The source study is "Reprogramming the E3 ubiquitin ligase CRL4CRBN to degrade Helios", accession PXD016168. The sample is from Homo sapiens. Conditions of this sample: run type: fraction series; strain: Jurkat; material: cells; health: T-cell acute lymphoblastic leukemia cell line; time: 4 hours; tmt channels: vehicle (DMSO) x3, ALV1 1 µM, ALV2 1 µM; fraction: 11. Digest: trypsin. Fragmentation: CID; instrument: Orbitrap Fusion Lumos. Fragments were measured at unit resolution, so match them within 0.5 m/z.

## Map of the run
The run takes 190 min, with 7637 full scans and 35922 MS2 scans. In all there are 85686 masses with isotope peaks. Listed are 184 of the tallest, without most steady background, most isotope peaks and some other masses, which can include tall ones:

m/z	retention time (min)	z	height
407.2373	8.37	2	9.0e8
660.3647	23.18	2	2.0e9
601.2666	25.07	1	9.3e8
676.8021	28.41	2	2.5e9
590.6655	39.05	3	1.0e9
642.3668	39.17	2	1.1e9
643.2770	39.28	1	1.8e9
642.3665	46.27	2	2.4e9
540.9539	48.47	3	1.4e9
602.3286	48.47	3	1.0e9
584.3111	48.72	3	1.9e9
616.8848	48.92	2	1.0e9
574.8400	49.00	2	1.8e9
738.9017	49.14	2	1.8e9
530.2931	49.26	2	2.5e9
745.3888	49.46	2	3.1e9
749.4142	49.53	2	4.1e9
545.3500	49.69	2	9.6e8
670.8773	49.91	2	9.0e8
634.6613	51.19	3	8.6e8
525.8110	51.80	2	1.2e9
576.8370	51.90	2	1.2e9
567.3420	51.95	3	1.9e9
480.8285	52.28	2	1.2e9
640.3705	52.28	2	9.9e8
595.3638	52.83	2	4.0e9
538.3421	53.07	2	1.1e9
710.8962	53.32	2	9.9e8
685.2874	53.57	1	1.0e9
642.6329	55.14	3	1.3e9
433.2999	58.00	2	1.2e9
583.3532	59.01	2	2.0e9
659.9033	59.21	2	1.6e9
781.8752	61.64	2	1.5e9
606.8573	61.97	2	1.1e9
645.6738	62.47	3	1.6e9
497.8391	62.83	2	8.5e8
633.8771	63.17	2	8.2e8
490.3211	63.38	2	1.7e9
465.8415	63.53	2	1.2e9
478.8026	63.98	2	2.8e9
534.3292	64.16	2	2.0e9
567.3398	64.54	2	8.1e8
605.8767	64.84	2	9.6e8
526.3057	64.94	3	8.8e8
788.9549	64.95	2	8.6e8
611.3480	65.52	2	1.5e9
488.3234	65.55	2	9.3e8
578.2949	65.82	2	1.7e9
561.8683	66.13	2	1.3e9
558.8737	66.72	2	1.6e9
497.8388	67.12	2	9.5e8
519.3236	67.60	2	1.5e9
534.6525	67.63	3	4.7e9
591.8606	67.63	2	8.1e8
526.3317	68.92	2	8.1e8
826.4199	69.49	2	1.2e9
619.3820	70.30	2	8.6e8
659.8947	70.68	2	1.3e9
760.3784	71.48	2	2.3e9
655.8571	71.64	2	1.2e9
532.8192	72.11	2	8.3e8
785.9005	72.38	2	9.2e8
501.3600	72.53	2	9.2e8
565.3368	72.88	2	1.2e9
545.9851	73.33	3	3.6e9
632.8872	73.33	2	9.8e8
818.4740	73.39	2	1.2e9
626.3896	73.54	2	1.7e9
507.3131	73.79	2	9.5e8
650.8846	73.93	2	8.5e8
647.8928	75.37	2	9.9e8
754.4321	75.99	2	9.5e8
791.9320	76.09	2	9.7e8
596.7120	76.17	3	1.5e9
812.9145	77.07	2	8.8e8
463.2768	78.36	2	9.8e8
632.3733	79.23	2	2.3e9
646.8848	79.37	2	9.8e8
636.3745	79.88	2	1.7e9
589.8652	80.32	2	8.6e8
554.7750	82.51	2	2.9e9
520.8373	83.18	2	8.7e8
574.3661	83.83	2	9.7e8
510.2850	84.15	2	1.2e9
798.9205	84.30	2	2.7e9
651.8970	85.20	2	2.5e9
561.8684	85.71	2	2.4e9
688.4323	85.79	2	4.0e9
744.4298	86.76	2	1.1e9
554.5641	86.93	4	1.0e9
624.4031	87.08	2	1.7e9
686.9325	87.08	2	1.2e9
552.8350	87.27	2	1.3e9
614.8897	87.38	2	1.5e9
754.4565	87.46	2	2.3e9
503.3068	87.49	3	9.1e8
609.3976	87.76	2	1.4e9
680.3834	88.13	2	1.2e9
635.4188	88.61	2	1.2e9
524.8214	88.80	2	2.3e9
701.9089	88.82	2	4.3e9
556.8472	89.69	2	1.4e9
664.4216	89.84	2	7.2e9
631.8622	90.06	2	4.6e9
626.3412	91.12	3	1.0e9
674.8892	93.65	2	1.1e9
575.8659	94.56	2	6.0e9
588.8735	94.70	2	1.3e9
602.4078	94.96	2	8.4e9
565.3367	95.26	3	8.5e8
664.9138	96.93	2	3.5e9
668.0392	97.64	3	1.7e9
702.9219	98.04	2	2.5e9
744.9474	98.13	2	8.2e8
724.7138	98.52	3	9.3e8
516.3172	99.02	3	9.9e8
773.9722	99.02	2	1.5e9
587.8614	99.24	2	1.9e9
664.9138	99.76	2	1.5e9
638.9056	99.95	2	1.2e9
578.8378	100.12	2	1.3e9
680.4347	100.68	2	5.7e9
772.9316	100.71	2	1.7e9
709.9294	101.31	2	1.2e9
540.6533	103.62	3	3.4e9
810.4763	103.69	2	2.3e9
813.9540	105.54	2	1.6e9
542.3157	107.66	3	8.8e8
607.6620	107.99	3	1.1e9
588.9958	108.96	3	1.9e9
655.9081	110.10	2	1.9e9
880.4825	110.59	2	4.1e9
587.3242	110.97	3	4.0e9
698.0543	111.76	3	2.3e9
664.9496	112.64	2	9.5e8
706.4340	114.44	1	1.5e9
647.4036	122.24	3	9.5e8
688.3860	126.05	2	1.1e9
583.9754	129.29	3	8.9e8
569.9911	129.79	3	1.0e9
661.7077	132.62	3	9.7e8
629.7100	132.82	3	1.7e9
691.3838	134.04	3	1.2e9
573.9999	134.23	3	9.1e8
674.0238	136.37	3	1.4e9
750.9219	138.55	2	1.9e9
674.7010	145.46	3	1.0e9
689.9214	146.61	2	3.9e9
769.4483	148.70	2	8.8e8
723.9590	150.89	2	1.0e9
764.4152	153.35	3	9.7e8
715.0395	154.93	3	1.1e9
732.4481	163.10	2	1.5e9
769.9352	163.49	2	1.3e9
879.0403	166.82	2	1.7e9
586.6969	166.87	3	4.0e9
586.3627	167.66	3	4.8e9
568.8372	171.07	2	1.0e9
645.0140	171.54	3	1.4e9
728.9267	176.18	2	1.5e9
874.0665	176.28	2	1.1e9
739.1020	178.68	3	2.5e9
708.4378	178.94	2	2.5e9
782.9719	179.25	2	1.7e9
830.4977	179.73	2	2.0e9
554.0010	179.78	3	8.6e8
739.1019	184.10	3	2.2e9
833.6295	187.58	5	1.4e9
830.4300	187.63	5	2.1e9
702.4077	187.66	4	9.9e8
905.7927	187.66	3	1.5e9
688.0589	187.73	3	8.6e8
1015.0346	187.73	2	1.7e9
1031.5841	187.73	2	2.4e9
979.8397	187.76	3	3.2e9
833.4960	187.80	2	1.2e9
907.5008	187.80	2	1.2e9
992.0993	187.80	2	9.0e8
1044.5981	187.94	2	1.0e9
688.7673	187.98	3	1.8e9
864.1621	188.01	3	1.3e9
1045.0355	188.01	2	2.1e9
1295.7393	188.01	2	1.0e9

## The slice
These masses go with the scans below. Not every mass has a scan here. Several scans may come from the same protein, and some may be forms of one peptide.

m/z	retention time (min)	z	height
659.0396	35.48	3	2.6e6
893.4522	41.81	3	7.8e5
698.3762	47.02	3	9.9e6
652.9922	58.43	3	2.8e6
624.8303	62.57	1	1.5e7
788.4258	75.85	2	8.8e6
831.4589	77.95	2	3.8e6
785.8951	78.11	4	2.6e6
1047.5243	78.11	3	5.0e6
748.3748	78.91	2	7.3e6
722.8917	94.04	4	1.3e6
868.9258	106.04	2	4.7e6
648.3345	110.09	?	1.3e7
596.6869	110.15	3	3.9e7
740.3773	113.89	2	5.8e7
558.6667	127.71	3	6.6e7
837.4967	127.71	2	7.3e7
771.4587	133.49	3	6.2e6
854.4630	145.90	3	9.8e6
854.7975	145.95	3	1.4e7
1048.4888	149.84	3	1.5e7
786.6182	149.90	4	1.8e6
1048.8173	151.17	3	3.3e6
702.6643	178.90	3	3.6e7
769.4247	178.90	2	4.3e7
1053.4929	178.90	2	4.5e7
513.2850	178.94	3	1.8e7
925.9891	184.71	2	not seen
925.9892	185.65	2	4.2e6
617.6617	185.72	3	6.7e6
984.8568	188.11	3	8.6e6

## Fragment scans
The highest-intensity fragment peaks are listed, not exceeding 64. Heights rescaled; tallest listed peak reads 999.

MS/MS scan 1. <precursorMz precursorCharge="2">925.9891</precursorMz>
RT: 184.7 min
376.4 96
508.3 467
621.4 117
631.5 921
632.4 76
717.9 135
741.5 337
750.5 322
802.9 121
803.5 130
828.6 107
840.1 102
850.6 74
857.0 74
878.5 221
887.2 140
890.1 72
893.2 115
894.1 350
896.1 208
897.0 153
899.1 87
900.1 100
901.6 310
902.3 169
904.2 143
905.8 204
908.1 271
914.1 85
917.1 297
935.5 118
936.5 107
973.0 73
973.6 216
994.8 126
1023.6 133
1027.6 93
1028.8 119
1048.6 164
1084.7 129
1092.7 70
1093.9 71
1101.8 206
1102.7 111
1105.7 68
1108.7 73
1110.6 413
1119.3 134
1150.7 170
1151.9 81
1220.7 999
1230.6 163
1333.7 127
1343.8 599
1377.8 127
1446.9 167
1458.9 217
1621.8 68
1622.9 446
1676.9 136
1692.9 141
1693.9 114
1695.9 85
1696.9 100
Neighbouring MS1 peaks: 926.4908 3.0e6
Peak labels:
| m/z | ion |
|---|---|
| 631.5 | y5 |
| 803.5 | y7 +GD |
| 973.6 | y9 +GL |
| 1101.8 | y10 +Q |
| 1230.6 | y11 +E |
| 1343.8 | y12 +L |
| 1458.9 | y13 +D |
| 508.3 | b2 +[+229.1629]-YD |
| 621.4 | b3 +L |
| 750.5 | b4 +E |
| 878.5 | b5 +Q |
| 935.5 | b6 +G |
| 1048.6 | b7 +L |
| 1105.7 | b8 +G |
| 1220.7 | b9 +D |
| 1333.7 | b10 +L |
| 1446.9 | b11 +L |
| 1676.9 | b13 +TE |
| 1084.7 | y10-NH3 |
| 850.6 | a5 |
| 917.1 | parent-H2O++ |
| 632.4 | y5 M+1 |
| 1102.7 | y10 M+1 |
Potential peptides:
1) [+229.1629]-YDLEQGLGDLLTER | high
Source protein: E3 ubiquitin-protein ligase BRE1A (RNF20, Q5VTR2)

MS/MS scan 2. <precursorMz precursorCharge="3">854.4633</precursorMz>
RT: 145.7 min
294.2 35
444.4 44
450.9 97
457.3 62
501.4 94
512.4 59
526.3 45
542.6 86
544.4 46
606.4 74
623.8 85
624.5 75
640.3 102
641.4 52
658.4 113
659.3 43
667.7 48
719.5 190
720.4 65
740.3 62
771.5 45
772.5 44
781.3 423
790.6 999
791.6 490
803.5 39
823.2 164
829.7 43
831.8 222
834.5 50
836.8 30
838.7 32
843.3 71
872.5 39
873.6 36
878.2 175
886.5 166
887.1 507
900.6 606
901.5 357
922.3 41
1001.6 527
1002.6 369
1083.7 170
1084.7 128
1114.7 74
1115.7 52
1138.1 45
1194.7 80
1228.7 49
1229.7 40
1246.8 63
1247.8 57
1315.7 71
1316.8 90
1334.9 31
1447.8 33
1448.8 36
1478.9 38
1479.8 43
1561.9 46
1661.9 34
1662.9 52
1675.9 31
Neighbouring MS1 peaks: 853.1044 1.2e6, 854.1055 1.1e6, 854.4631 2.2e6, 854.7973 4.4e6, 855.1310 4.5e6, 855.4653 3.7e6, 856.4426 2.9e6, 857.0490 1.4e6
Peak labels:
| m/z | ion |
|---|---|
| 512.4 | y4 |
| 640.3 | y5 +Q |
| 803.5 | y6 +Y |
| 900.6 | y7 +P |
| 450.9 | y7++ |
| 1001.6 | y8 +T |
| 501.4 | y8++ |
| 1114.7 | y9 +I |
| 1228.7 | y10 +N |
| 1315.7 | y11 +S |
| 1478.9 | y12 +Y |
| 886.5 | y15++ +PPV |
| 922.3 | y16++ +A |
| 606.4 | b4 |
| 719.5 | b5 +I |
| 790.6 | b6 +A |
| 1083.7 | b9 +PPV |
| 542.6 | b9++ |
| 1246.8 | b10 +Y |
| 623.8 | b10++ |
| 1447.8 | b12 +SN |
| 781.3 | b13++ +I |
| 1661.9 | b14 +T |
| 831.8 | b14++ |
| 878.2 | y15-NH3++ |
| 658.4 | y11++ or b11-H2O++ |
| 641.4 | y5 M+1 |
| 720.4 | b5 M+1 |
| 791.6 | b6 M+1 |
| 901.5 | y7 M+1 |
| 1002.6 | y8 M+1 |
| 1084.7 | b9 M+1 |
| 1115.7 | y9 M+1 |
| 1229.7 | y10 M+1 |
| 1247.8 | b10 M+1 |
| 1448.8 | b12 M+1 |
| 1479.8 | y12 M+1 |
Potential peptides:
1) [+229.1629]-AGTFIAPPVYSNITPYQSHLR | high
Source protein: Mitotic deacetylase-associated SANT domain protein (MIDEAS, Q6PJG2)

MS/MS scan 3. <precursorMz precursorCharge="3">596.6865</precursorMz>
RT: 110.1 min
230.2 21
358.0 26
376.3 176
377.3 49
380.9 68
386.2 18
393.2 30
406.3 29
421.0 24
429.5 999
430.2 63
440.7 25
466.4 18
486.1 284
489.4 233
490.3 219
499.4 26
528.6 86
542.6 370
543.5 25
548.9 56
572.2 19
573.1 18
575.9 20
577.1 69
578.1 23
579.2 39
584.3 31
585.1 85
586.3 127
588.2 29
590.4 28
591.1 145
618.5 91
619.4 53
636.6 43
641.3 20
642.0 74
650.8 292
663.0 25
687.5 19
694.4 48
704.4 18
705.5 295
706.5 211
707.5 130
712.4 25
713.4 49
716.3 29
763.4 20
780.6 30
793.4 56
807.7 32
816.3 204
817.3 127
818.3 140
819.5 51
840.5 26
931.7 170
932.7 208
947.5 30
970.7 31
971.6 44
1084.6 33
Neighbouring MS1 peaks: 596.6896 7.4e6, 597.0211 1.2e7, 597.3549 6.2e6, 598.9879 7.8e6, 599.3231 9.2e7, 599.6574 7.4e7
Peak labels:
| m/z | ion |
|---|---|
| 376.3 | y1 +K[+229.1629] |
| 489.4 | y2 +L |
| 618.5 | y3 +E |
| 705.5 | y4 +S |
| 931.7 | y6 +LI |
| 429.5 | b5++ |
| 970.7 | b6 +L |
| 486.1 | b6++ |
| 542.6 | b7++ +I |
| 586.3 | b8++ +S |
| 650.8 | b9++ +E |
| 840.5 | b5-NH3 |
| 591.1 | parent-H2O+++ |
| 377.3 | y1 M+1 |
Potential peptides:
1) [+229.1629]-RPQMDLISELK[+229.1629] | high
Source protein: Formin-like protein 1 (FMNL1, O95466)

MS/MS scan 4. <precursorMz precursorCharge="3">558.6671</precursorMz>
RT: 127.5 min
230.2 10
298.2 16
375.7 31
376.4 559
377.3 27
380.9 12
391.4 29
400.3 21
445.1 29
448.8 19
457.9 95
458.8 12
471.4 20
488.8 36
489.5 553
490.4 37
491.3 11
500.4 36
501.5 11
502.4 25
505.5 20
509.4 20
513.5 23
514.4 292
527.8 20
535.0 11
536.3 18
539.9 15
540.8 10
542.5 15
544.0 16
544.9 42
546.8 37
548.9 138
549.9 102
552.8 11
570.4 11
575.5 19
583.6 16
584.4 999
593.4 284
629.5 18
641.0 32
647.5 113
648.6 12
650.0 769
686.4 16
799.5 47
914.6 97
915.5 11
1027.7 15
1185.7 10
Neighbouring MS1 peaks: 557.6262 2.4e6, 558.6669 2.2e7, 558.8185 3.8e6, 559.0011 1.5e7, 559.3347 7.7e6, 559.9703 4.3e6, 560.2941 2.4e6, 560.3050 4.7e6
Peak labels:
| m/z | ion |
|---|---|
| 376.4 | y1 +K[+229.1629] |
| 489.5 | y2 +L |
| 647.5 | y4 +SA |
| 502.4 | b3 +[+229.1629]-SQG |
| 799.5 | b6 +PSL |
| 400.3 | b6++ |
| 914.6 | b7 +D |
| 457.9 | b7++ |
| 1027.7 | b8 +L |
| 514.4 | b8++ |
| 593.4 | b10++ +SA |
| 650.0 | b11++ +L |
| 391.4 | b6-H2O++ |
| 505.5 | b8-H2O++ |
| 548.9 | b9-H2O++ |
| 584.4 | b10-H2O++ |
| 641.0 | b11-H2O++ |
| 377.3 | y1 M+1 |
| 490.4 | y2 M+1 |
| 648.6 | y4 M+1 |
| 915.5 | b7 M+1 |
Potential peptides:
1) [+229.1629]-SQGPSLDLSALK[+229.1629] | high
Source protein: Formin-like protein 1 (FMNL1, O95466)

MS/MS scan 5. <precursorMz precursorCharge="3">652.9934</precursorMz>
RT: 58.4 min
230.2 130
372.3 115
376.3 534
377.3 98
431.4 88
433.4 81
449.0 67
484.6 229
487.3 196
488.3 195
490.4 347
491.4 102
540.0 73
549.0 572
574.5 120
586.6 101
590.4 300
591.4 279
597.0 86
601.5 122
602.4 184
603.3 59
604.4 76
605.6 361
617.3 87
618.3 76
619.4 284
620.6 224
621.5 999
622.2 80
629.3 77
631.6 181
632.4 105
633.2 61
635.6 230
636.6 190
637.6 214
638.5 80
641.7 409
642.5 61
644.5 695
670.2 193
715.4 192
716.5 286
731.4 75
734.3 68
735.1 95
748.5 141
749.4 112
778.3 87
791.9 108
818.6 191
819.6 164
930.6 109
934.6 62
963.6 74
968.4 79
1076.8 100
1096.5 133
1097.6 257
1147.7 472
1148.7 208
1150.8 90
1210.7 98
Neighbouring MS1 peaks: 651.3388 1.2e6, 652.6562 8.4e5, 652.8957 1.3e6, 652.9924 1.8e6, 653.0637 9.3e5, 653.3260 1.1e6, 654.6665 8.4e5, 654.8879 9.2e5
Peak labels:
| m/z | ion |
|---|---|
| 376.3 | y1 +K[+229.1629] |
| 490.4 | y2 +N |
| 619.4 | y3 +E |
| 748.5 | y4 +E |
| 431.4 | y5++ +L |
| 449.0 | b5++ |
| 484.6 | b6++ +A |
| 1096.5 | b7 +E |
| 549.0 | b7++ |
| 605.6 | b8++ +L |
| 670.2 | b9++ +E |
| 734.3 | b10++ +E |
| 601.5 | y3-H2O |
| 602.4 | y3-NH3 |
| 731.4 | y4-NH3 |
| 617.3 | b3-H2O |
| 540.0 | b7-H2O++ |
| 491.4 | y2 M+1 |
| 603.3 | y3-NH3 M+1 |
Potential peptides:
1) [+229.1629]-FEEM[+15.9949]NAELEENK[+229.1629] | high
Source protein: E3 ubiquitin-protein ligase BRE1A (RNF20, Q5VTR2)

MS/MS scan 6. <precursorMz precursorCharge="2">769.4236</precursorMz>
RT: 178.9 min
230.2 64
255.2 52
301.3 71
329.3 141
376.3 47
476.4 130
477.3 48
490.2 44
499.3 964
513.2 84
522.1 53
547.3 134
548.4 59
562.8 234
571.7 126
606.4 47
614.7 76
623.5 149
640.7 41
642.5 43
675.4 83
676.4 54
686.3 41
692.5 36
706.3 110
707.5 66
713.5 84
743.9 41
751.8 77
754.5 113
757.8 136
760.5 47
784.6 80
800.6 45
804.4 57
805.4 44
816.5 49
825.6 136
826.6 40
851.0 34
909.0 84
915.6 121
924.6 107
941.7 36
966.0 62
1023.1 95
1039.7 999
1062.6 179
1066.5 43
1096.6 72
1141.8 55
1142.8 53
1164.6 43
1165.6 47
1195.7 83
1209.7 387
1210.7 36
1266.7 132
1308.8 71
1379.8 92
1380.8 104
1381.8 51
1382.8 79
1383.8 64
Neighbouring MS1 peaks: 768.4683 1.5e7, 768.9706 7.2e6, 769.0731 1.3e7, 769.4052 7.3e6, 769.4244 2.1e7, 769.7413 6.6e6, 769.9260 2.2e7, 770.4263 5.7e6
Peak labels:
| m/z | ion |
|---|---|
| 499.3 | y5 |
| 713.5 | y7 +VD |
| 784.6 | y8 +A |
| 915.6 | y9 +M |
| 1062.6 | y10 +F |
| 1209.7 | y11 +F |
| 329.3 | b1 +[+229.1629]-V |
| 476.4 | b2 +F |
| 623.5 | b3 +F |
| 754.5 | b4 +M |
| 825.6 | b5 +A |
| 924.6 | b6 +V |
| 1039.7 | b7 +D |
| 1096.6 | b8 +G |
| 1195.7 | b9 +V |
| 1266.7 | b10 +A |
| 255.2 | y2-NH3 |
| 606.4 | b3-NH3 |
| 301.3 | a1 |
| 760.5 | parent-H2O++ |
| 477.3 | b2 M+1 |
| 826.6 | b5 M+1 |
| 1210.7 | y11 M+1 |
Potential peptides:
1) [+229.1629]-VFFMAVDGVAPR | high
Source protein: 5'-3' exoribonuclease 1 (XRN1, Q8IZH2)

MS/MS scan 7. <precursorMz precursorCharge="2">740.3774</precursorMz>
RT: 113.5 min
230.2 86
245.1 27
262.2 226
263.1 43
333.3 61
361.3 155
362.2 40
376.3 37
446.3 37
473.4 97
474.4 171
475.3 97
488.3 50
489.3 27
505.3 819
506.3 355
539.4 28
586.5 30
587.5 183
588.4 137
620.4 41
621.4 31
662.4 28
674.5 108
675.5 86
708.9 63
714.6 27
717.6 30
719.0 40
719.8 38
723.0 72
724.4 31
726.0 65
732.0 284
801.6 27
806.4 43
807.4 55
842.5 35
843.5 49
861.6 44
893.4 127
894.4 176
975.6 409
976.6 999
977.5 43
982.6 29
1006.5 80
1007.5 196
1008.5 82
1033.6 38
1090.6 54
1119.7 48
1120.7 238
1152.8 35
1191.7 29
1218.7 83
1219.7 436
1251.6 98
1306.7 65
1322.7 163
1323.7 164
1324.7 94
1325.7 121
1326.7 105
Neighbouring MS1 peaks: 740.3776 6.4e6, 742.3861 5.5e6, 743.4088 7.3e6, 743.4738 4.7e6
Peak labels:
| m/z | ion |
|---|---|
| 262.2 | y2 +SR |
| 505.3 | y5 +GGE |
| 620.4 | y6 +D |
| 806.4 | y7 +W |
| 893.4 | y8 +S |
| 1006.5 | y9 +L |
| 1119.7 | y10 +L |
| 361.3 | b1 +[+229.1629]-M |
| 474.4 | b2 +L |
| 587.5 | b3 +L |
| 674.5 | b4 +S |
| 975.6 | b6 +WD |
| 1218.7 | b9 +GGE |
| 245.1 | y2-NH3 |
| 488.3 | y5-NH3 |
| 842.5 | b5-H2O |
| 843.5 | b5-NH3 |
| 333.3 | a1 |
| 446.3 | a2 |
| 362.2 | b1 M+1 |
| 506.3 | y5 M+1 |
Potential peptides:
1) [+229.1629]-MLLSWDGGESR | high
Source protein: Protein FAM91A1 (FAM91A1, Q658Y4)

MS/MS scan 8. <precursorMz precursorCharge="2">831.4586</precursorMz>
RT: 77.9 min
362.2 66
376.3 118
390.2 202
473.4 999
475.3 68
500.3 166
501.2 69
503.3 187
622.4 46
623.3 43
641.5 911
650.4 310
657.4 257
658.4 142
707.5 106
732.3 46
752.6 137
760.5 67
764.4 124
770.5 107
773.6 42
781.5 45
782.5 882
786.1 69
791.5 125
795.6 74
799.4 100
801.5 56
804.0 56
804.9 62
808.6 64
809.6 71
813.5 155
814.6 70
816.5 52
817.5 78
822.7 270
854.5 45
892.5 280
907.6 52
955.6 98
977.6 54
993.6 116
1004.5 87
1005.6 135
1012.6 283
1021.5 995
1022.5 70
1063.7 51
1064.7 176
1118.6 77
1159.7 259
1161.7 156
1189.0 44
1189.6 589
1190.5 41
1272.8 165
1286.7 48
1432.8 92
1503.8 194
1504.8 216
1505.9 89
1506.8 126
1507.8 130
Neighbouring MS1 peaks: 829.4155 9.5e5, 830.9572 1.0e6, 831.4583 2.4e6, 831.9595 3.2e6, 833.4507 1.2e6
Peak labels:
| m/z | ion |
|---|---|
| 376.3 | y1 +K[+229.1629] |
| 473.4 | y2 +P |
| 641.5 | y4 +PA |
| 770.5 | y5 +E |
| 955.6 | y7 +GQ |
| 1012.6 | y8 +G |
| 1159.7 | y9 +F |
| 1272.8 | y10 +L |
| 390.2 | b1 +[+229.1629]-C[+57.0215] |
| 503.3 | b2 +L |
| 650.4 | b3 +F |
| 707.5 | b4 +G |
| 764.4 | b5 +G |
| 892.5 | b6 +Q |
| 1021.5 | b7 +E |
| 1118.6 | b8 +P |
| 1189.6 | b9 +A |
| 1286.7 | b10 +P |
| 752.6 | y5-H2O |
| 1004.5 | b7-NH3 |
| 362.2 | a1 |
| 475.3 | a2 |
| 622.4 | a3 |
| 1161.7 | a9 |
| 822.7 | parent-H2O++ |
| 1022.5 | b7 M+1 |
| 1190.5 | b9 M+1 |
Potential peptides:
1) [+229.1629]-C[+57.0215]LFGGQEPAPK[+229.1629] | high
Source protein: Mitotic deacetylase-associated SANT domain protein (MIDEAS, Q6PJG2)

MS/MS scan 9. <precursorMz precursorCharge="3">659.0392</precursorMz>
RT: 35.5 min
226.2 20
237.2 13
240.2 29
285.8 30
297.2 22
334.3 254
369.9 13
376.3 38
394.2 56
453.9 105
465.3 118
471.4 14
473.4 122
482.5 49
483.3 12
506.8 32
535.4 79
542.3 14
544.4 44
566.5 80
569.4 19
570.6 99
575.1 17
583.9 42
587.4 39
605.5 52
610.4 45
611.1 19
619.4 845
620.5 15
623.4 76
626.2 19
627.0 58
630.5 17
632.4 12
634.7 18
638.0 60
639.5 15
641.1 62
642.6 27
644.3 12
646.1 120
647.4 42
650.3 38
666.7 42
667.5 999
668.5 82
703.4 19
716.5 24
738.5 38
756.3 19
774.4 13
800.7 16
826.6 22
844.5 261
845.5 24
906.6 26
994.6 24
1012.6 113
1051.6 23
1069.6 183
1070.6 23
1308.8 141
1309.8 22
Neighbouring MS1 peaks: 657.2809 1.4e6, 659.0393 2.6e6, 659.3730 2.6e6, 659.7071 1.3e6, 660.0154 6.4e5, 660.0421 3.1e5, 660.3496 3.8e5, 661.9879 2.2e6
Peak labels:
| m/z | ion |
|---|---|
| 376.3 | y1 +K[+229.1629] |
| 473.4 | y2 +P |
| 570.6 | y3 +P |
| 285.8 | y3++ |
| 667.5 | y4 +P |
| 334.3 | y4++ |
| 738.5 | y5 +A |
| 906.6 | y7 +PA |
| 453.9 | y7++ |
| 482.5 | y8++ +G |
| 566.5 | y10++ +PA |
| 587.4 | b5 |
| 716.5 | b6 +E |
| 844.5 | b7 +Q |
| 1012.6 | b9 +PA |
| 506.8 | b9++ |
| 1069.6 | b10 +G |
| 535.4 | b10++ |
| 583.9 | b11++ +P |
| 619.4 | b12++ +A |
| 1308.8 | b13 +A |
| 826.6 | b7-H2O |
| 994.6 | b9-H2O |
| 1051.6 | b10-H2O |
| 610.4 | b12-H2O++ |
| 646.1 | b13-H2O++ |
| 668.5 | y4 M+1 |
| 845.5 | b7 M+1 |
| 1070.6 | b10 M+1 |
| 1309.8 | b13 M+1 |
Potential peptides:
1) [+229.1629]-AAGSAEQPAGPAAPPPK[+229.1629] | high
Source protein: Formin-like protein 1 (FMNL1, O95466)

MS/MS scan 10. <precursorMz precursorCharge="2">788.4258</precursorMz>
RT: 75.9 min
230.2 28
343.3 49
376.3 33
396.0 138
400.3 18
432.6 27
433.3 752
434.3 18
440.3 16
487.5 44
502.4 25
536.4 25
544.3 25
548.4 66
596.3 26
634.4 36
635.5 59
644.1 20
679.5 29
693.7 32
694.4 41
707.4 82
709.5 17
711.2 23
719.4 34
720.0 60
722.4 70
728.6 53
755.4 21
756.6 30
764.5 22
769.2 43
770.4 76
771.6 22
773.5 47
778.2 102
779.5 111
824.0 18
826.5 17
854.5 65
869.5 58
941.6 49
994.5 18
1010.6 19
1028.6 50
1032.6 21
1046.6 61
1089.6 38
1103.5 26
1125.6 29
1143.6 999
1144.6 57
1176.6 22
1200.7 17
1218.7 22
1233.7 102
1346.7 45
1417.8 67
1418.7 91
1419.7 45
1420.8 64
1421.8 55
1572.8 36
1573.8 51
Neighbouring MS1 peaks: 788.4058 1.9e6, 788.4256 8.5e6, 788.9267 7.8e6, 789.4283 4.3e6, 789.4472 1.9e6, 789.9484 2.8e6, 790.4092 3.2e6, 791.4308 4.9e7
Peak labels: no ion series assigned
Potential peptides: no reliable match

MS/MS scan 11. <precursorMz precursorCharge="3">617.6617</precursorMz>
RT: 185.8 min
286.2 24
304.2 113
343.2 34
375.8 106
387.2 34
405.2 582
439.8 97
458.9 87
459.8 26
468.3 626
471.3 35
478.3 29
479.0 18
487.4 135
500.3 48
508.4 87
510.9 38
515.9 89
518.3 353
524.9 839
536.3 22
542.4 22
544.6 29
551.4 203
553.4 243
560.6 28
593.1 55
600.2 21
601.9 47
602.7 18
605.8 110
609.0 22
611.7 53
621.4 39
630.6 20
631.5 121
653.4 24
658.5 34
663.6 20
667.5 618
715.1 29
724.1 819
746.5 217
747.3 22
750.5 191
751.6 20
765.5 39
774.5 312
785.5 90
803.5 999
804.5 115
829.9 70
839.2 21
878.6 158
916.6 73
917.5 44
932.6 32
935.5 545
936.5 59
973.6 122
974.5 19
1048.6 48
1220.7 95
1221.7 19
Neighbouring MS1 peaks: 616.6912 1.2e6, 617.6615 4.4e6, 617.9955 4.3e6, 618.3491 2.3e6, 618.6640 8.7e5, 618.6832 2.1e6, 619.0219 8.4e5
The same neutral mass as scan 1, at another charge. The peaks in common include that scan's b4, b5, b6, b7, b9, y5, y7 and y9.
Peak labels:
| m/z | ion |
|---|---|
| 304.2 | y2 +ER |
| 405.2 | y3 +T |
| 518.3 | y4 +L |
| 631.5 | y5 +L |
| 746.5 | y6 +D |
| 803.5 | y7 +G |
| 916.6 | y8 +L |
| 458.9 | y8++ |
| 973.6 | y9 +G |
| 487.4 | y9++ |
| 551.4 | y10++ +Q |
| 508.4 | b2 +[+229.1629]-YD |
| 621.4 | b3 +L |
| 750.5 | b4 +E |
| 375.8 | b4++ |
| 878.6 | b5 +Q |
| 439.8 | b5++ |
| 935.5 | b6 +G |
| 468.3 | b6++ |
| 1048.6 | b7 +L |
| 524.9 | b7++ |
| 553.4 | b8++ +G |
| 1220.7 | b9 +D |
| 667.5 | b10++ +L |
| 724.1 | b11++ +L |
| 774.5 | b12++ +T |
| 839.2 | b13++ +E |
| 286.2 | y2-H2O |
| 387.2 | y3-H2O |
| 500.3 | y4-H2O |
| 785.5 | y7-H2O |
| 542.4 | y10-H2O++ |
| 663.6 | y12-H2O++ |
| 515.9 | b7-H2O++ |
| 601.9 | b9-H2O++ |
| 658.5 | b10-H2O++ |
| 715.1 | b11-H2O++ |
| 765.5 | b12-H2O++ |
| 747.3 | y6 M+1 |
| 751.6 | b4 M+1 |
| 804.5 | y7 M+1 |
| 936.5 | b6 M+1 |
| 974.5 | y9 M+1 |
| 1221.7 | b9 M+1 |
Potential peptides:
1) [+229.1629]-YDLEQGLGDLLTER | high
Source protein: E3 ubiquitin-protein ligase BRE1A (RNF20, Q5VTR2)

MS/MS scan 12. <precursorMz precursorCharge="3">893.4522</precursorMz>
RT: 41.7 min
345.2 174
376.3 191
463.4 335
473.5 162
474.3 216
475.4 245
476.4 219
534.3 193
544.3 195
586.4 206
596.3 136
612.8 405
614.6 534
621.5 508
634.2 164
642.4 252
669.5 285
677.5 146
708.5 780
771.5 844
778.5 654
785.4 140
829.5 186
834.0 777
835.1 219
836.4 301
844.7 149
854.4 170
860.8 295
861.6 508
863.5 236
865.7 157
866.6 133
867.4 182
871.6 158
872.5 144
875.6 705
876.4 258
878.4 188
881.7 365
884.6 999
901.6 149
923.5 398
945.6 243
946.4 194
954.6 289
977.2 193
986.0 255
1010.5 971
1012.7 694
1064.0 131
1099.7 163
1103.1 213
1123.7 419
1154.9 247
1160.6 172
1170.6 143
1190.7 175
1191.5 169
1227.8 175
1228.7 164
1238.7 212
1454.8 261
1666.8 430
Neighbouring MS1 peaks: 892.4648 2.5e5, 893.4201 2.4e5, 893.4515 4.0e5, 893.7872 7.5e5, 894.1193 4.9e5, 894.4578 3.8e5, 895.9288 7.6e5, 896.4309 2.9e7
Peak labels:
| m/z | ion |
|---|---|
| 376.3 | y1 +K[+229.1629] |
| 463.4 | y2 +S |
| 534.3 | y3 +A |
| 621.5 | y4 +S |
| 708.5 | y5 +S |
| 836.4 | y6 +Q |
| 923.5 | y7 +S |
| 1010.5 | y8 +S |
| 1123.7 | y9 +L |
| 1238.7 | y10 +D |
| 1454.8 | y12 +SE |
| 785.4 | y13++ +D |
| 1666.8 | y14 +P |
| 834.0 | y14++ |
| 612.8 | b9++ |
| 778.5 | b12++ +SED |
| 878.4 | b14++ +LS |
| 986.0 | b16++ +SQ |
| 977.2 | b16-H2O++ |
| 1064.0 | b18-H2O++ |
| 1099.7 | b19-H2O++ |
| 1012.7 | y15++ or b7 |
Potential peptides:
1) DEPAELK[+229.1629]PDSEDLSSQSSASK[+229.1629] | high
Source protein: E3 ubiquitin-protein ligase BRE1A (RNF20, Q5VTR2)

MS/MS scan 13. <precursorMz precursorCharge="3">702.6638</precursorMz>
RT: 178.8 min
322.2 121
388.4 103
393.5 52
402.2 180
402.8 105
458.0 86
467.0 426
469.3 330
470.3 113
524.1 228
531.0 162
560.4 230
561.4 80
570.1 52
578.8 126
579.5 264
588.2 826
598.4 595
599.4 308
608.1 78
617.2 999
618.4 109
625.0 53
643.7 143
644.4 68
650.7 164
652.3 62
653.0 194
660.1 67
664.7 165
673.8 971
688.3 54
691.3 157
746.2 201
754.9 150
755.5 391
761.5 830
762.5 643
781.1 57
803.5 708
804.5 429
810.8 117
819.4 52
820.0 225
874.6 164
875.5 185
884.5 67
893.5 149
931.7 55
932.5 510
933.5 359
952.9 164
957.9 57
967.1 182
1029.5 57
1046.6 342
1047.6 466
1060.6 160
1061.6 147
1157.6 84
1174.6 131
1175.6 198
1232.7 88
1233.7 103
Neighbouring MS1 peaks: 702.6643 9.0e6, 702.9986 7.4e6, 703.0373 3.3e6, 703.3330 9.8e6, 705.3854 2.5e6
Peak labels:
| m/z | ion |
|---|---|
| 322.2 | y2 +FR |
| 469.3 | y3 +F |
| 598.4 | y4 +E |
| 761.5 | y5 +Y |
| 874.6 | y6 +L |
| 931.7 | y7 +G |
| 1046.6 | y8 +N[+0.9840] |
| 524.1 | y8++ |
| 1174.6 | y9 +Q |
| 652.3 | y10++ +E |
| 560.4 | b3 +[+229.1629]-NSE |
| 803.5 | b5 +GW |
| 932.5 | b6 +E |
| 1060.6 | b7 +Q |
| 531.0 | b7++ |
| 1175.6 | b8 +N[+0.9840] |
| 1232.7 | b9 +G |
| 673.8 | b10++ +L |
| 754.9 | b11++ +Y |
| 819.4 | b12++ +E |
| 1029.5 | y8-NH3 |
| 579.5 | b8-H2O++ or y9-NH3++ |
| 588.2 | y9++ or b8++ |
| 1157.6 | b8-H2O or y9-NH3 |
| 470.3 | y3 M+1 |
| 561.4 | b3 M+1 |
| 599.4 | y4 M+1 |
| 804.5 | b5 M+1 |
| 933.5 | b6 M+1 |
Potential peptides:
1) [+229.1629]-NSEGWEQN[+0.9840]GLYEFFR | fairly high
Source protein: Calcium homeostasis endoplasmic reticulum protein (CHERP, Q8IWX8)

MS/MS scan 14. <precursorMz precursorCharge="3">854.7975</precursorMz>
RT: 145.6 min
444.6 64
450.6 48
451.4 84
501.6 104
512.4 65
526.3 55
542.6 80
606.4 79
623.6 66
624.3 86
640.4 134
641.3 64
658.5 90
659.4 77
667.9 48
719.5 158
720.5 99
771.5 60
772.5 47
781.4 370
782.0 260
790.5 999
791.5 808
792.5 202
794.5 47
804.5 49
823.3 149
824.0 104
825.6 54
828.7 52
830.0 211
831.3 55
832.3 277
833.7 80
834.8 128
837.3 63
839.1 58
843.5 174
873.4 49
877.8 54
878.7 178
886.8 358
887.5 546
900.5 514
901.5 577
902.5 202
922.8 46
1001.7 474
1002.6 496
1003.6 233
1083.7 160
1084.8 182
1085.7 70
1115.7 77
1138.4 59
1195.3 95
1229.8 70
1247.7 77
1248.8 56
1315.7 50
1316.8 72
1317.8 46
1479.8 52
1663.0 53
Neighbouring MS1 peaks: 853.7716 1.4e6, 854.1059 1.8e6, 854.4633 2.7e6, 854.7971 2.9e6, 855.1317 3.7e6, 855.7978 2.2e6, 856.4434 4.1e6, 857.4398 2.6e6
Peak labels:
| m/z | ion |
|---|---|
| 512.4 | y4 |
| 640.4 | y5 +Q |
| 900.5 | y7 +PY |
| 1001.7 | y8 +T |
| 501.6 | y8++ |
| 1315.7 | y11 +SNI |
| 886.8 | y15++ |
| 606.4 | b4 |
| 719.5 | b5 +I |
| 790.5 | b6 +A |
| 887.5 | b7 +P |
| 1083.7 | b9 +PV |
| 542.6 | b9++ |
| 624.3 | b10++ +Y |
| 781.4 | b13++ +SNI |
| 658.5 | y11++ or b11-H2O++ |
| 641.3 | y5 M+1 |
Potential peptides:
1) [+229.1629]-AGTFIAPPVYSNITPYQSHLR via the M+1 peak | fairly high
2) [+229.1629]-AGTFIAPPVYSN[+0.9840]ITPYQSHLR | very low
3) [+229.1629]-AGTFIAPPVYSNITPYQ[+0.9840]SHLR | very low
A deamidated peptide is hard to tell from a heavier isotope of the unmodified one.
Source protein: Mitotic deacetylase-associated SANT domain protein (MIDEAS, Q6PJG2)

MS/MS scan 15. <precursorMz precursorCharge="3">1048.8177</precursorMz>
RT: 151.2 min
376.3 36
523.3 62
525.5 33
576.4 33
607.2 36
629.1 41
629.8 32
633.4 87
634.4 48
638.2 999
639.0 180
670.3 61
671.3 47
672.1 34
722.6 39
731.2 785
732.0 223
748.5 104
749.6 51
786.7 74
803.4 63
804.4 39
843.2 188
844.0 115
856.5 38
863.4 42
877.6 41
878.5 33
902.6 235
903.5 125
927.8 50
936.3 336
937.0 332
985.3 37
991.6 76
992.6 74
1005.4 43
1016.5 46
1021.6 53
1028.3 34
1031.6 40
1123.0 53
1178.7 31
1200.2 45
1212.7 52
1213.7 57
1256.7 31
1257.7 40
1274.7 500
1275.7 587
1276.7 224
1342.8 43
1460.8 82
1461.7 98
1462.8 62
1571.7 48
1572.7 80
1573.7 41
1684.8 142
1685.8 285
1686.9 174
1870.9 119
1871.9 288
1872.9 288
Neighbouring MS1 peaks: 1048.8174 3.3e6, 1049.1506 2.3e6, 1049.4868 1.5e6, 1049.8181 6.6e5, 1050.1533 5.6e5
Peak labels:
| m/z | ion |
|---|---|
| 376.3 | y1 +K[+229.1629] |
| 576.4 | y3 +AE |
| 633.4 | y4 +G |
| 748.5 | y5 +N[+0.9840] |
| 877.6 | y6 +E |
| 991.6 | y7 +N |
| 1274.7 | y10 +PGE |
| 638.2 | y10++ |
| 1460.8 | y11 +W |
| 731.2 | y11++ |
| 803.4 | b5 |
| 1212.7 | b8 +VFY |
| 1571.7 | b11 +EDD |
| 786.7 | b11++ |
| 1684.8 | b12 +I |
| 843.2 | b12++ |
| 1870.9 | b13 +W |
| 936.3 | b13++ |
| 1257.7 | y10-NH3 |
| 1031.6 | b7-H2O |
| 1021.6 | a7 |
| 902.6 | b6 or y14++ |
| 634.4 | y4 M+1 |
| 749.6 | y5 M+1 |
| 804.4 | b5 M+1 |
Potential peptides:
1) [+229.1629]-NSQEDVFYEDDIWPGENEN[+0.9840]GAEK[+229.1629] | fairly high
Source protein: 5'-3' exoribonuclease 1 (XRN1, Q8IZH2)

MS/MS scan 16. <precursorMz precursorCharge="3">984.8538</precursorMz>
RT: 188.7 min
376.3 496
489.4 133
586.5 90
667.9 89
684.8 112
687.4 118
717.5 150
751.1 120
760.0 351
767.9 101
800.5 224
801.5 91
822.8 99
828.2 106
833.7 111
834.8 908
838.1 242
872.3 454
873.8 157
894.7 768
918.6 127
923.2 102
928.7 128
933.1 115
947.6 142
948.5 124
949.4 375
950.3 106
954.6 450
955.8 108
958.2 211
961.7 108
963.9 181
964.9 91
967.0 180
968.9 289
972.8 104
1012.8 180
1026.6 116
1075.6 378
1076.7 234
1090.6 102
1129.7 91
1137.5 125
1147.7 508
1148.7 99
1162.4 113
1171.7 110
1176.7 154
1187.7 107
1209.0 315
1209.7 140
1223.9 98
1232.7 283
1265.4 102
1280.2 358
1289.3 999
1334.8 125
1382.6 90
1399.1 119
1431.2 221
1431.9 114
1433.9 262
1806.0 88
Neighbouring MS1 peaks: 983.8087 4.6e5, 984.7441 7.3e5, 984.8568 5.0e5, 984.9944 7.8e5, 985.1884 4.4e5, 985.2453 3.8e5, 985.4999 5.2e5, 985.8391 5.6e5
Peak labels:
| m/z | ion |
|---|---|
| 376.3 | y1 +K[+229.1629] |
| 489.4 | y2 +I |
| 717.5 | y4 +DL |
| 961.7 | y6 +DE |
| 1090.6 | y7 +E |
| 1147.7 | y8 +G |
| 1162.4 | y19++ |
| 928.7 | b7 |
| 1171.7 | b9 +DQ |
| 586.5 | b9++ |
| 1334.8 | b10 +Y |
| 1433.9 | b11 +V |
| 767.9 | b12++ +T |
| 1806.0 | b15 +GTI |
| 1232.7 | b21++ |
| 1289.3 | b22++ +I |
| 1129.7 | y8-H2O |
| 1026.6 | b8-NH3 |
| 838.1 | b14-H2O++ |
| 894.7 | b15-H2O++ |
| 923.2 | b16-H2O++ |
| 1223.9 | b21-H2O++ |
| 1280.2 | b22-H2O++ |
| 1148.7 | y8 M+1 |
Potential peptides:
1) [+229.1629]-AEISNAIDQYVTGTIGEDEDLIK[+229.1629] | high
Source protein: Bifunctional purine biosynthesis protein ATIC (ATIC, P31939)

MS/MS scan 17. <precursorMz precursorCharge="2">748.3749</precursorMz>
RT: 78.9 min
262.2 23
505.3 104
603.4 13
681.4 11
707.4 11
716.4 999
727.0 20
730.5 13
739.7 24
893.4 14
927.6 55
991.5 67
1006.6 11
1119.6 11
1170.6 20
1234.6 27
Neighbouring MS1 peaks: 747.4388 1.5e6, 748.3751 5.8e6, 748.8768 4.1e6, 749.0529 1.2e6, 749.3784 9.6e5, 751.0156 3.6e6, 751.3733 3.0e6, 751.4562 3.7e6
Relative to scan 7, the neutral mass is about 16.00 Da heavier. Recurring here: scan 7's y2, y5, y8 and y10. Shifted by that mass: that scan's b3 to 603.4, b6 to 991.5, b9 to 1234.6.
Peak labels:
| m/z | ion |
|---|---|
| 262.2 | y2 +SR |
| 505.3 | y5 +GGE |
| 893.4 | y8 +SWD |
| 1119.6 | y10 +LL |
| 603.4 | b3 +[+229.1629]-M[+15.9949]LL |
| 991.5 | b6 +SWD |
| 1234.6 | b9 +GGE |
| 739.7 | parent-H2O++ |
Potential peptides:
1) [+229.1629]-M[+15.9949]LLSWDGGESR | high
Source protein: Protein FAM91A1 (FAM91A1, Q658Y4)

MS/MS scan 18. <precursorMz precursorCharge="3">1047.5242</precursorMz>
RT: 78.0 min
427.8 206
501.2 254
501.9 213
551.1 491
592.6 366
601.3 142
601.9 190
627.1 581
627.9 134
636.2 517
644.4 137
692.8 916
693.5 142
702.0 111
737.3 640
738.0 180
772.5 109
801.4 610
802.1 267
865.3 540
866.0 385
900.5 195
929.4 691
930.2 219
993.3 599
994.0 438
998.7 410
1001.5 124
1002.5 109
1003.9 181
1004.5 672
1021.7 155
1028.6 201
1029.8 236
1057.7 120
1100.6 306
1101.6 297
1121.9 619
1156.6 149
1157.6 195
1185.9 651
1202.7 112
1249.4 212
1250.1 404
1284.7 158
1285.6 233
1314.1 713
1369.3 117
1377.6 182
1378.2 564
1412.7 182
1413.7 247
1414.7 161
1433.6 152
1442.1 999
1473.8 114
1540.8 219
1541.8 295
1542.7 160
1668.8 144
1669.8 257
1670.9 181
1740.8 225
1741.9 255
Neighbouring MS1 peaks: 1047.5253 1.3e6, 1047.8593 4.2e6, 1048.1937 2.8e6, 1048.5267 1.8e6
Peak labels:
| m/z | ion |
|---|---|
| 644.4 | y5 |
| 772.5 | y6 +Q |
| 900.5 | y7 +Q |
| 1028.6 | y8 +Q |
| 1156.6 | y9 +Q |
| 1284.7 | y10 +Q |
| 1412.7 | y11 +Q |
| 1540.8 | y12 +Q |
| 1668.8 | y13 +Q |
| 427.8 | b5++ |
| 1001.5 | b6 +F |
| 501.2 | b6++ |
| 1100.6 | b7 +V |
| 551.1 | b7++ |
| 601.3 | b8++ +T |
| 737.3 | b11++ +SLA |
| 801.4 | b12++ +Q |
| 865.3 | b13++ +Q |
| 929.4 | b14++ +Q |
| 993.3 | b15++ +Q |
| 1249.4 | b19++ |
| 1377.6 | b21++ +QQ |
Potential peptides:
1) [+229.1629]-TQHEEFVTSLAQQQQQQQQQQQQL | high
Source protein: Calcium homeostasis endoplasmic reticulum protein (CHERP, Q8IWX8)

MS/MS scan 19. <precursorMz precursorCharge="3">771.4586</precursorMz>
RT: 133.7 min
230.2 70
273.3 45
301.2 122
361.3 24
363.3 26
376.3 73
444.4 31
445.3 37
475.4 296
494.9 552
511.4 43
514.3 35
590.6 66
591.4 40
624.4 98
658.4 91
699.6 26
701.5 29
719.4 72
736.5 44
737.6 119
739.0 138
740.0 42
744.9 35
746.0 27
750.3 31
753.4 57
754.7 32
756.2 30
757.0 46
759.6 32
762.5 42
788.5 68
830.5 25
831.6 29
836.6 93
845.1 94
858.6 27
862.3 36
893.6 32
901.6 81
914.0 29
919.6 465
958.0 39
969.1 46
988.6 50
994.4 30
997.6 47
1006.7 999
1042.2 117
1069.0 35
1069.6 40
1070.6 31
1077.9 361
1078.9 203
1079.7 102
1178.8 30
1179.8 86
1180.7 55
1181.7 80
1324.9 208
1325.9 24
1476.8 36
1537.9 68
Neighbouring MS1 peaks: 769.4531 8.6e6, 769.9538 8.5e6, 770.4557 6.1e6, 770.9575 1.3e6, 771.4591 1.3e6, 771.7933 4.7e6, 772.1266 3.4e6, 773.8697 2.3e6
Peak labels:
| m/z | ion |
|---|---|
| 376.3 | y1 +K[+229.1629] |
| 475.4 | y2 +V |
| 988.6 | y6 |
| 494.9 | y6++ |
| 1476.8 | y11 |
| 739.0 | y11++ |
| 845.1 | y13++ +LV |
| 901.6 | y14++ +I |
| 958.0 | y15++ +I |
| 1006.7 | y16++ +P |
| 301.2 | b1 +[+229.1629]-A |
| 511.4 | b3 +PI |
| 624.4 | b4 +I |
| 737.6 | b5 +L |
| 836.6 | b6 +V |
| 893.6 | b7 +G |
| 1324.9 | b11 |
| 919.6 | b15++ |
| 969.1 | b16++ +V |
| 858.6 | y5-NH3 |
| 997.6 | y16-H2O++ |
| 273.3 | a1 |
| 1325.9 | b11 M+1 |
Potential peptides:
1) [+229.1629]-APIILVGTQSDLREDVK[+229.1629] | high
Source protein: Rho-related GTP-binding protein RhoU (RHOU, Q7L0Q8)

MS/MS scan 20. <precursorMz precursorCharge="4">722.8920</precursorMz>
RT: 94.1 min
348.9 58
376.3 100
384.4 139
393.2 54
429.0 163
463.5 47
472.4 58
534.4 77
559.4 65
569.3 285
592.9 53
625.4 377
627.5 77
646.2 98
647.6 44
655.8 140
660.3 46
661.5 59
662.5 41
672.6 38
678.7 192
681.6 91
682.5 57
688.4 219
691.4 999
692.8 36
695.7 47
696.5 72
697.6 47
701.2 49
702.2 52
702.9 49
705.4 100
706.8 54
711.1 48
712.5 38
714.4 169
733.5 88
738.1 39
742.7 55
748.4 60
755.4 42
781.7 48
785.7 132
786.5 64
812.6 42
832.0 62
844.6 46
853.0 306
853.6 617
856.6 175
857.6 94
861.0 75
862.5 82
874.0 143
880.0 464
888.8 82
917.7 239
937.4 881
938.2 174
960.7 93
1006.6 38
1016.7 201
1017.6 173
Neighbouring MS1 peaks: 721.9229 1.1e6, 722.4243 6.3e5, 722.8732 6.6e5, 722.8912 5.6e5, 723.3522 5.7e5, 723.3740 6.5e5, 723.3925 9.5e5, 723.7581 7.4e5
Peak labels:
| m/z | ion |
|---|---|
| 376.3 | y1 +K[+229.1629] |
| 534.4 | y3 +SA |
| 647.6 | y4 +L |
| 853.0 | y14++ |
| 569.3 | y14+++ |
| 888.8 | y15++ +A |
| 937.4 | y16++ +P |
| 625.4 | y16+++ |
| 678.7 | y17+++ +C[+57.0215] |
| 627.5 | b4 |
| 714.4 | b5 +S |
| 785.7 | b6 +A |
| 856.6 | b7 +A |
| 429.0 | b7++ |
| 1016.7 | b8 +C[+57.0215] |
| 786.5 | b6 M+1 |
| 857.6 | b7 M+1 |
Potential peptides:
1) [+229.1629]-LQGVSAAC[+57.0215]PAPSSAAHQLEHLSAK[+229.1629] | high
Source protein: Ciliogenesis and planar polarity effector 1 (CPLANE1, Q9H799)

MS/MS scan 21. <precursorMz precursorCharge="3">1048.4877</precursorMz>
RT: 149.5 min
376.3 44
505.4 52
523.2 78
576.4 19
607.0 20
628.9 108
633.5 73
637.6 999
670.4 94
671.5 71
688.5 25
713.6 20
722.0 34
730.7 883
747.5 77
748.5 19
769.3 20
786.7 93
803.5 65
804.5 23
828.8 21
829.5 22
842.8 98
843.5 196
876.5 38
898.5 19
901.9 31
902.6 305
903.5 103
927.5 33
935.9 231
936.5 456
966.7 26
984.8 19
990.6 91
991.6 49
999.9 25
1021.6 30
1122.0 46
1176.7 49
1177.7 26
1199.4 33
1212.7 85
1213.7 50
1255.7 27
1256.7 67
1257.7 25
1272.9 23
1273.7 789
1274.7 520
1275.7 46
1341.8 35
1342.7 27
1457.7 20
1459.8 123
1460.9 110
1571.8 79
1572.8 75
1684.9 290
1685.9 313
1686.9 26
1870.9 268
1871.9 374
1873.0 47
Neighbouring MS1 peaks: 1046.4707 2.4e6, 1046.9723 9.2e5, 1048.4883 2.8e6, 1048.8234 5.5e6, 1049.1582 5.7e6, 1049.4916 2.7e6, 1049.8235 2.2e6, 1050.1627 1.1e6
Relative to scan 15, the neutral mass is about 0.99 Da lighter. Shared peaks include that scan's b11++, b12, b12++, b13, b13++, y1, y3 and y4.
Peak labels:
| m/z | ion |
|---|---|
| 376.3 | y1 +K[+229.1629] |
| 505.4 | y2 +E |
| 576.4 | y3 +A |
| 633.5 | y4 +G |
| 747.5 | y5 +N |
| 876.5 | y6 +E |
| 990.6 | y7 +N |
| 1176.7 | y9 +GE |
| 1273.7 | y10 +P |
| 637.6 | y10++ |
| 1459.8 | y11 +W |
| 730.7 | y11++ |
| 901.9 | y14++ +DDI |
| 966.7 | y15++ +E |
| 688.5 | b4 |
| 803.5 | b5 +D |
| 902.6 | b6 +V |
| 1212.7 | b8 +FY |
| 1341.8 | b9 +E |
| 1571.8 | b11 +DD |
| 786.7 | b11++ |
| 1684.9 | b12 +I |
| 842.8 | b12++ |
| 1870.9 | b13 +W |
| 935.9 | b13++ |
| 1255.7 | y10-H2O |
| 670.4 | b4-H2O |
| 1021.6 | a7 |
| 748.5 | y5 M+1 |
| 804.5 | b5 M+1 |
| 903.5 | b6 M+1 |
| 991.6 | y7 M+1 |
| 1177.7 | y9 M+1 |
| 1213.7 | b8 M+1 |
| 1274.7 | y10 M+1 |
| 1342.7 | b9 M+1 |
| 1460.9 | y11 M+1 |
| 1685.9 | b12 M+1 |
| 1871.9 | b13 M+1 |
Potential peptides:
1) [+229.1629]-NSQEDVFYEDDIWPGENENGAEK[+229.1629] | high
Source protein: 5'-3' exoribonuclease 1 (XRN1, Q8IZH2)

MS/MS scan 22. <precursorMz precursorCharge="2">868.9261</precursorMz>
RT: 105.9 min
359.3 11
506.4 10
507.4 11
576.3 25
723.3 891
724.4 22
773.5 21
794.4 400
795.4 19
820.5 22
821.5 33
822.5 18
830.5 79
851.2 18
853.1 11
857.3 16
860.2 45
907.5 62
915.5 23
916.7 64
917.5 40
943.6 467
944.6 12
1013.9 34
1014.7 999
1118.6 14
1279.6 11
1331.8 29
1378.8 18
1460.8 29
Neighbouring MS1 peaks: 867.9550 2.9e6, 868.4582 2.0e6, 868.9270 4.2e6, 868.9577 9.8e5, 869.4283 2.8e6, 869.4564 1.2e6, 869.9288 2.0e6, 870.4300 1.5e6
Peak labels:
| m/z | ion |
|---|---|
| 723.3 | y6 |
| 794.4 | y7 +A |
| 907.5 | y8 +I |
| 359.3 | b1 +[+229.1629]-E |
| 830.5 | b6 |
| 943.6 | b7 +I |
| 1014.7 | b8 +A |
| 1331.8 | b11 +PGY |
| 1460.8 | b12 +E |
| 915.5 | a7 |
| 860.2 | parent-H2O++ |
| 724.4 | y6 M+1 |
| 795.4 | y7 M+1 |
| 944.6 | b7 M+1 |
Potential peptides:
1) [+229.1629]-EVSDGIIAPGYEEE | high
Source protein: Bifunctional purine biosynthesis protein ATIC (ATIC, P31939)

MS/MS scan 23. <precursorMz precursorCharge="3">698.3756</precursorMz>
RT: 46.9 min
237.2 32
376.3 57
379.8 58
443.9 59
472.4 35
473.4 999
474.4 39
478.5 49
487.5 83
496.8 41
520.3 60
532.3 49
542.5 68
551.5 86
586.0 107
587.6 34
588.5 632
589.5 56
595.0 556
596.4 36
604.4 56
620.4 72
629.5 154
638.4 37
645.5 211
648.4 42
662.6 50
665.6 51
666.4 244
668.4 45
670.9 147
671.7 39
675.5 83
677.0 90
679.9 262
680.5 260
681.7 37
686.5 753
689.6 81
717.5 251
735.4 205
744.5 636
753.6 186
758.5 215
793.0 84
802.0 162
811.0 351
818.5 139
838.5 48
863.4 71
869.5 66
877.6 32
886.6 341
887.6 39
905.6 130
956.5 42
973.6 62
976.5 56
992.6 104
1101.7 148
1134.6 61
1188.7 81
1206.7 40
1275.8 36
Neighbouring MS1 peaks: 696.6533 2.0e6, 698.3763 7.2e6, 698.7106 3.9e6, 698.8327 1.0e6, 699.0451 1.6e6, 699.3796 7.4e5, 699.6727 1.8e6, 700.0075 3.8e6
Peak labels:
| m/z | ion |
|---|---|
| 376.3 | y1 +K[+229.1629] |
| 473.4 | y2 +P |
| 237.2 | y2++ |
| 588.5 | y3 +D |
| 717.5 | y4 +E |
| 818.5 | y5 +T |
| 905.6 | y6 +S |
| 992.6 | y7 +S |
| 496.8 | y7++ |
| 604.4 | y9++ +SQ |
| 668.4 | y10++ +Q |
| 532.3 | b4 |
| 645.5 | b5 +L |
| 758.5 | b6 +L |
| 886.6 | b7 +Q |
| 973.6 | b8 +S |
| 487.5 | b8++ |
| 1101.7 | b9 +Q |
| 551.5 | b9++ |
| 1188.7 | b10 +S |
| 595.0 | b10++ |
| 1275.8 | b11 +S |
| 638.4 | b11++ |
| 753.6 | b13++ +TE |
| 811.0 | b14++ +D |
| 869.5 | b7-NH3 |
| 478.5 | b8-H2O++ |
| 542.5 | b9-H2O++ |
| 586.0 | b10-H2O++ |
| 629.5 | b11-H2O++ |
| 679.9 | b12-H2O++ |
| 744.5 | b13-H2O++ |
| 802.0 | b14-H2O++ |
| 474.4 | y2 M+1 |
| 589.5 | y3 M+1 |
| 887.6 | b7 M+1 |
Potential peptides:
1) [+229.1629]-SGSALLQSQSSTEDPK[+229.1629] | high
Source protein: E3 ubiquitin-protein ligase BRE1A (RNF20, Q5VTR2)

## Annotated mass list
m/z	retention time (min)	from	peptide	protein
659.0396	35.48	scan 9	[+229.1629]-AAGSAEQPAGPAAPPPK[+229.1629]	FMNL1
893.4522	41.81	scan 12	DEPAELK[+229.1629]PDSEDLSSQSSASK[+229.1629]	RNF20
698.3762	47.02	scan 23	[+229.1629]-SGSALLQSQSSTEDPK[+229.1629]	RNF20
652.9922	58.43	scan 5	[+229.1629]-FEEM[+15.9949]NAELEENK[+229.1629]	RNF20
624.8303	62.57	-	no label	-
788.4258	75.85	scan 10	no label	-
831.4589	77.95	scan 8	[+229.1629]-C[+57.0215]LFGGQEPAPK[+229.1629]	MIDEAS
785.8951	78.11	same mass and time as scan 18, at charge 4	[+229.1629]-TQHEEFVTSLAQQQQQQQQQQQQL	CHERP
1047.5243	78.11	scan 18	[+229.1629]-TQHEEFVTSLAQQQQQQQQQQQQL	CHERP
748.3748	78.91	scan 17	[+229.1629]-M[+15.9949]LLSWDGGESR	FAM91A1
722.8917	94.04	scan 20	[+229.1629]-LQGVSAAC[+57.0215]PAPSSAAHQLEHLSAK[+229.1629]	CPLANE1
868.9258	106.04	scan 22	[+229.1629]-EVSDGIIAPGYEEE	ATIC
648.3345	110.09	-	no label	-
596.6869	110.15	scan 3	[+229.1629]-RPQMDLISELK[+229.1629]	FMNL1
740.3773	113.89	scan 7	[+229.1629]-MLLSWDGGESR	FAM91A1
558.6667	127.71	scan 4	[+229.1629]-SQGPSLDLSALK[+229.1629]	FMNL1
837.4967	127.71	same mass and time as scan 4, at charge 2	[+229.1629]-SQGPSLDLSALK[+229.1629]	FMNL1
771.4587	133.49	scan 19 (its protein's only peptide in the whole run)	[+229.1629]-APIILVGTQSDLREDVK[+229.1629]	RHOU (rests on one peptide)
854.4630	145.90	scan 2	[+229.1629]-AGTFIAPPVYSNITPYQSHLR	MIDEAS
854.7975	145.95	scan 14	[+229.1629]-AGTFIAPPVYSNITPYQSHLR via the M+1 peak	MIDEAS
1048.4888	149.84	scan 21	[+229.1629]-NSQEDVFYEDDIWPGENENGAEK[+229.1629]	XRN1
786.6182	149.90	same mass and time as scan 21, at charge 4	[+229.1629]-NSQEDVFYEDDIWPGENENGAEK[+229.1629]	XRN1
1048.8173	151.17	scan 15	[+229.1629]-NSQEDVFYEDDIWPGENEN[+0.9840]GAEK[+229.1629]	XRN1
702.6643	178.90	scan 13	[+229.1629]-NSEGWEQN[+0.9840]GLYEFFR	CHERP
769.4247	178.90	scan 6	[+229.1629]-VFFMAVDGVAPR	XRN1
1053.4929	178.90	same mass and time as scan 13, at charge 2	[+229.1629]-NSEGWEQN[+0.9840]GLYEFFR	CHERP
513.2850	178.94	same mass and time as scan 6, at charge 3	[+229.1629]-VFFMAVDGVAPR	XRN1
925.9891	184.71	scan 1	[+229.1629]-YDLEQGLGDLLTER	RNF20
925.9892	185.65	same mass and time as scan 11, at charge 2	[+229.1629]-YDLEQGLGDLLTER	RNF20
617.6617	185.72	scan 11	[+229.1629]-YDLEQGLGDLLTER	RNF20
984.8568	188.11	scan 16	[+229.1629]-AEISNAIDQYVTGTIGEDEDLIK[+229.1629]	ATIC

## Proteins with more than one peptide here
- Scans 1, 5, 11, 12 and 23: 4 peptides of E3 ubiquitin-protein ligase BRE1A (RNF20, Q5VTR2). These scans cover residues 111-124, 325-336 and 515-551 of its 975 residues.
- Scans 2, 8 and 14: 2 peptides of Mitotic deacetylase-associated SANT domain protein (MIDEAS, Q6PJG2). These scans cover residues 16-26 and 615-635 of its 1045 residues.
- Scans 3, 4 and 9: 3 peptides of Formin-like protein 1 (FMNL1, O95466). These scans cover residues 4-20, 685-696 and 1037-1047 of its 1100 residues.
- Scans 6, 15 and 21: 2 peptides of 5'-3' exoribonuclease 1 (XRN1, Q8IZH2). These scans cover residues 80-91 and 1004-1026 of its 1706 residues.
- Scans 13 and 18: 2 peptides of Calcium homeostasis endoplasmic reticulum protein (CHERP, Q8IWX8). These scans cover residues 319-342 and 704-718 of its 916 residues.
- Scans 16 and 22: 2 peptides of Bifunctional purine biosynthesis protein ATIC (ATIC, P31939). These scans cover residues 336-349 and 485-507 of its 592 residues.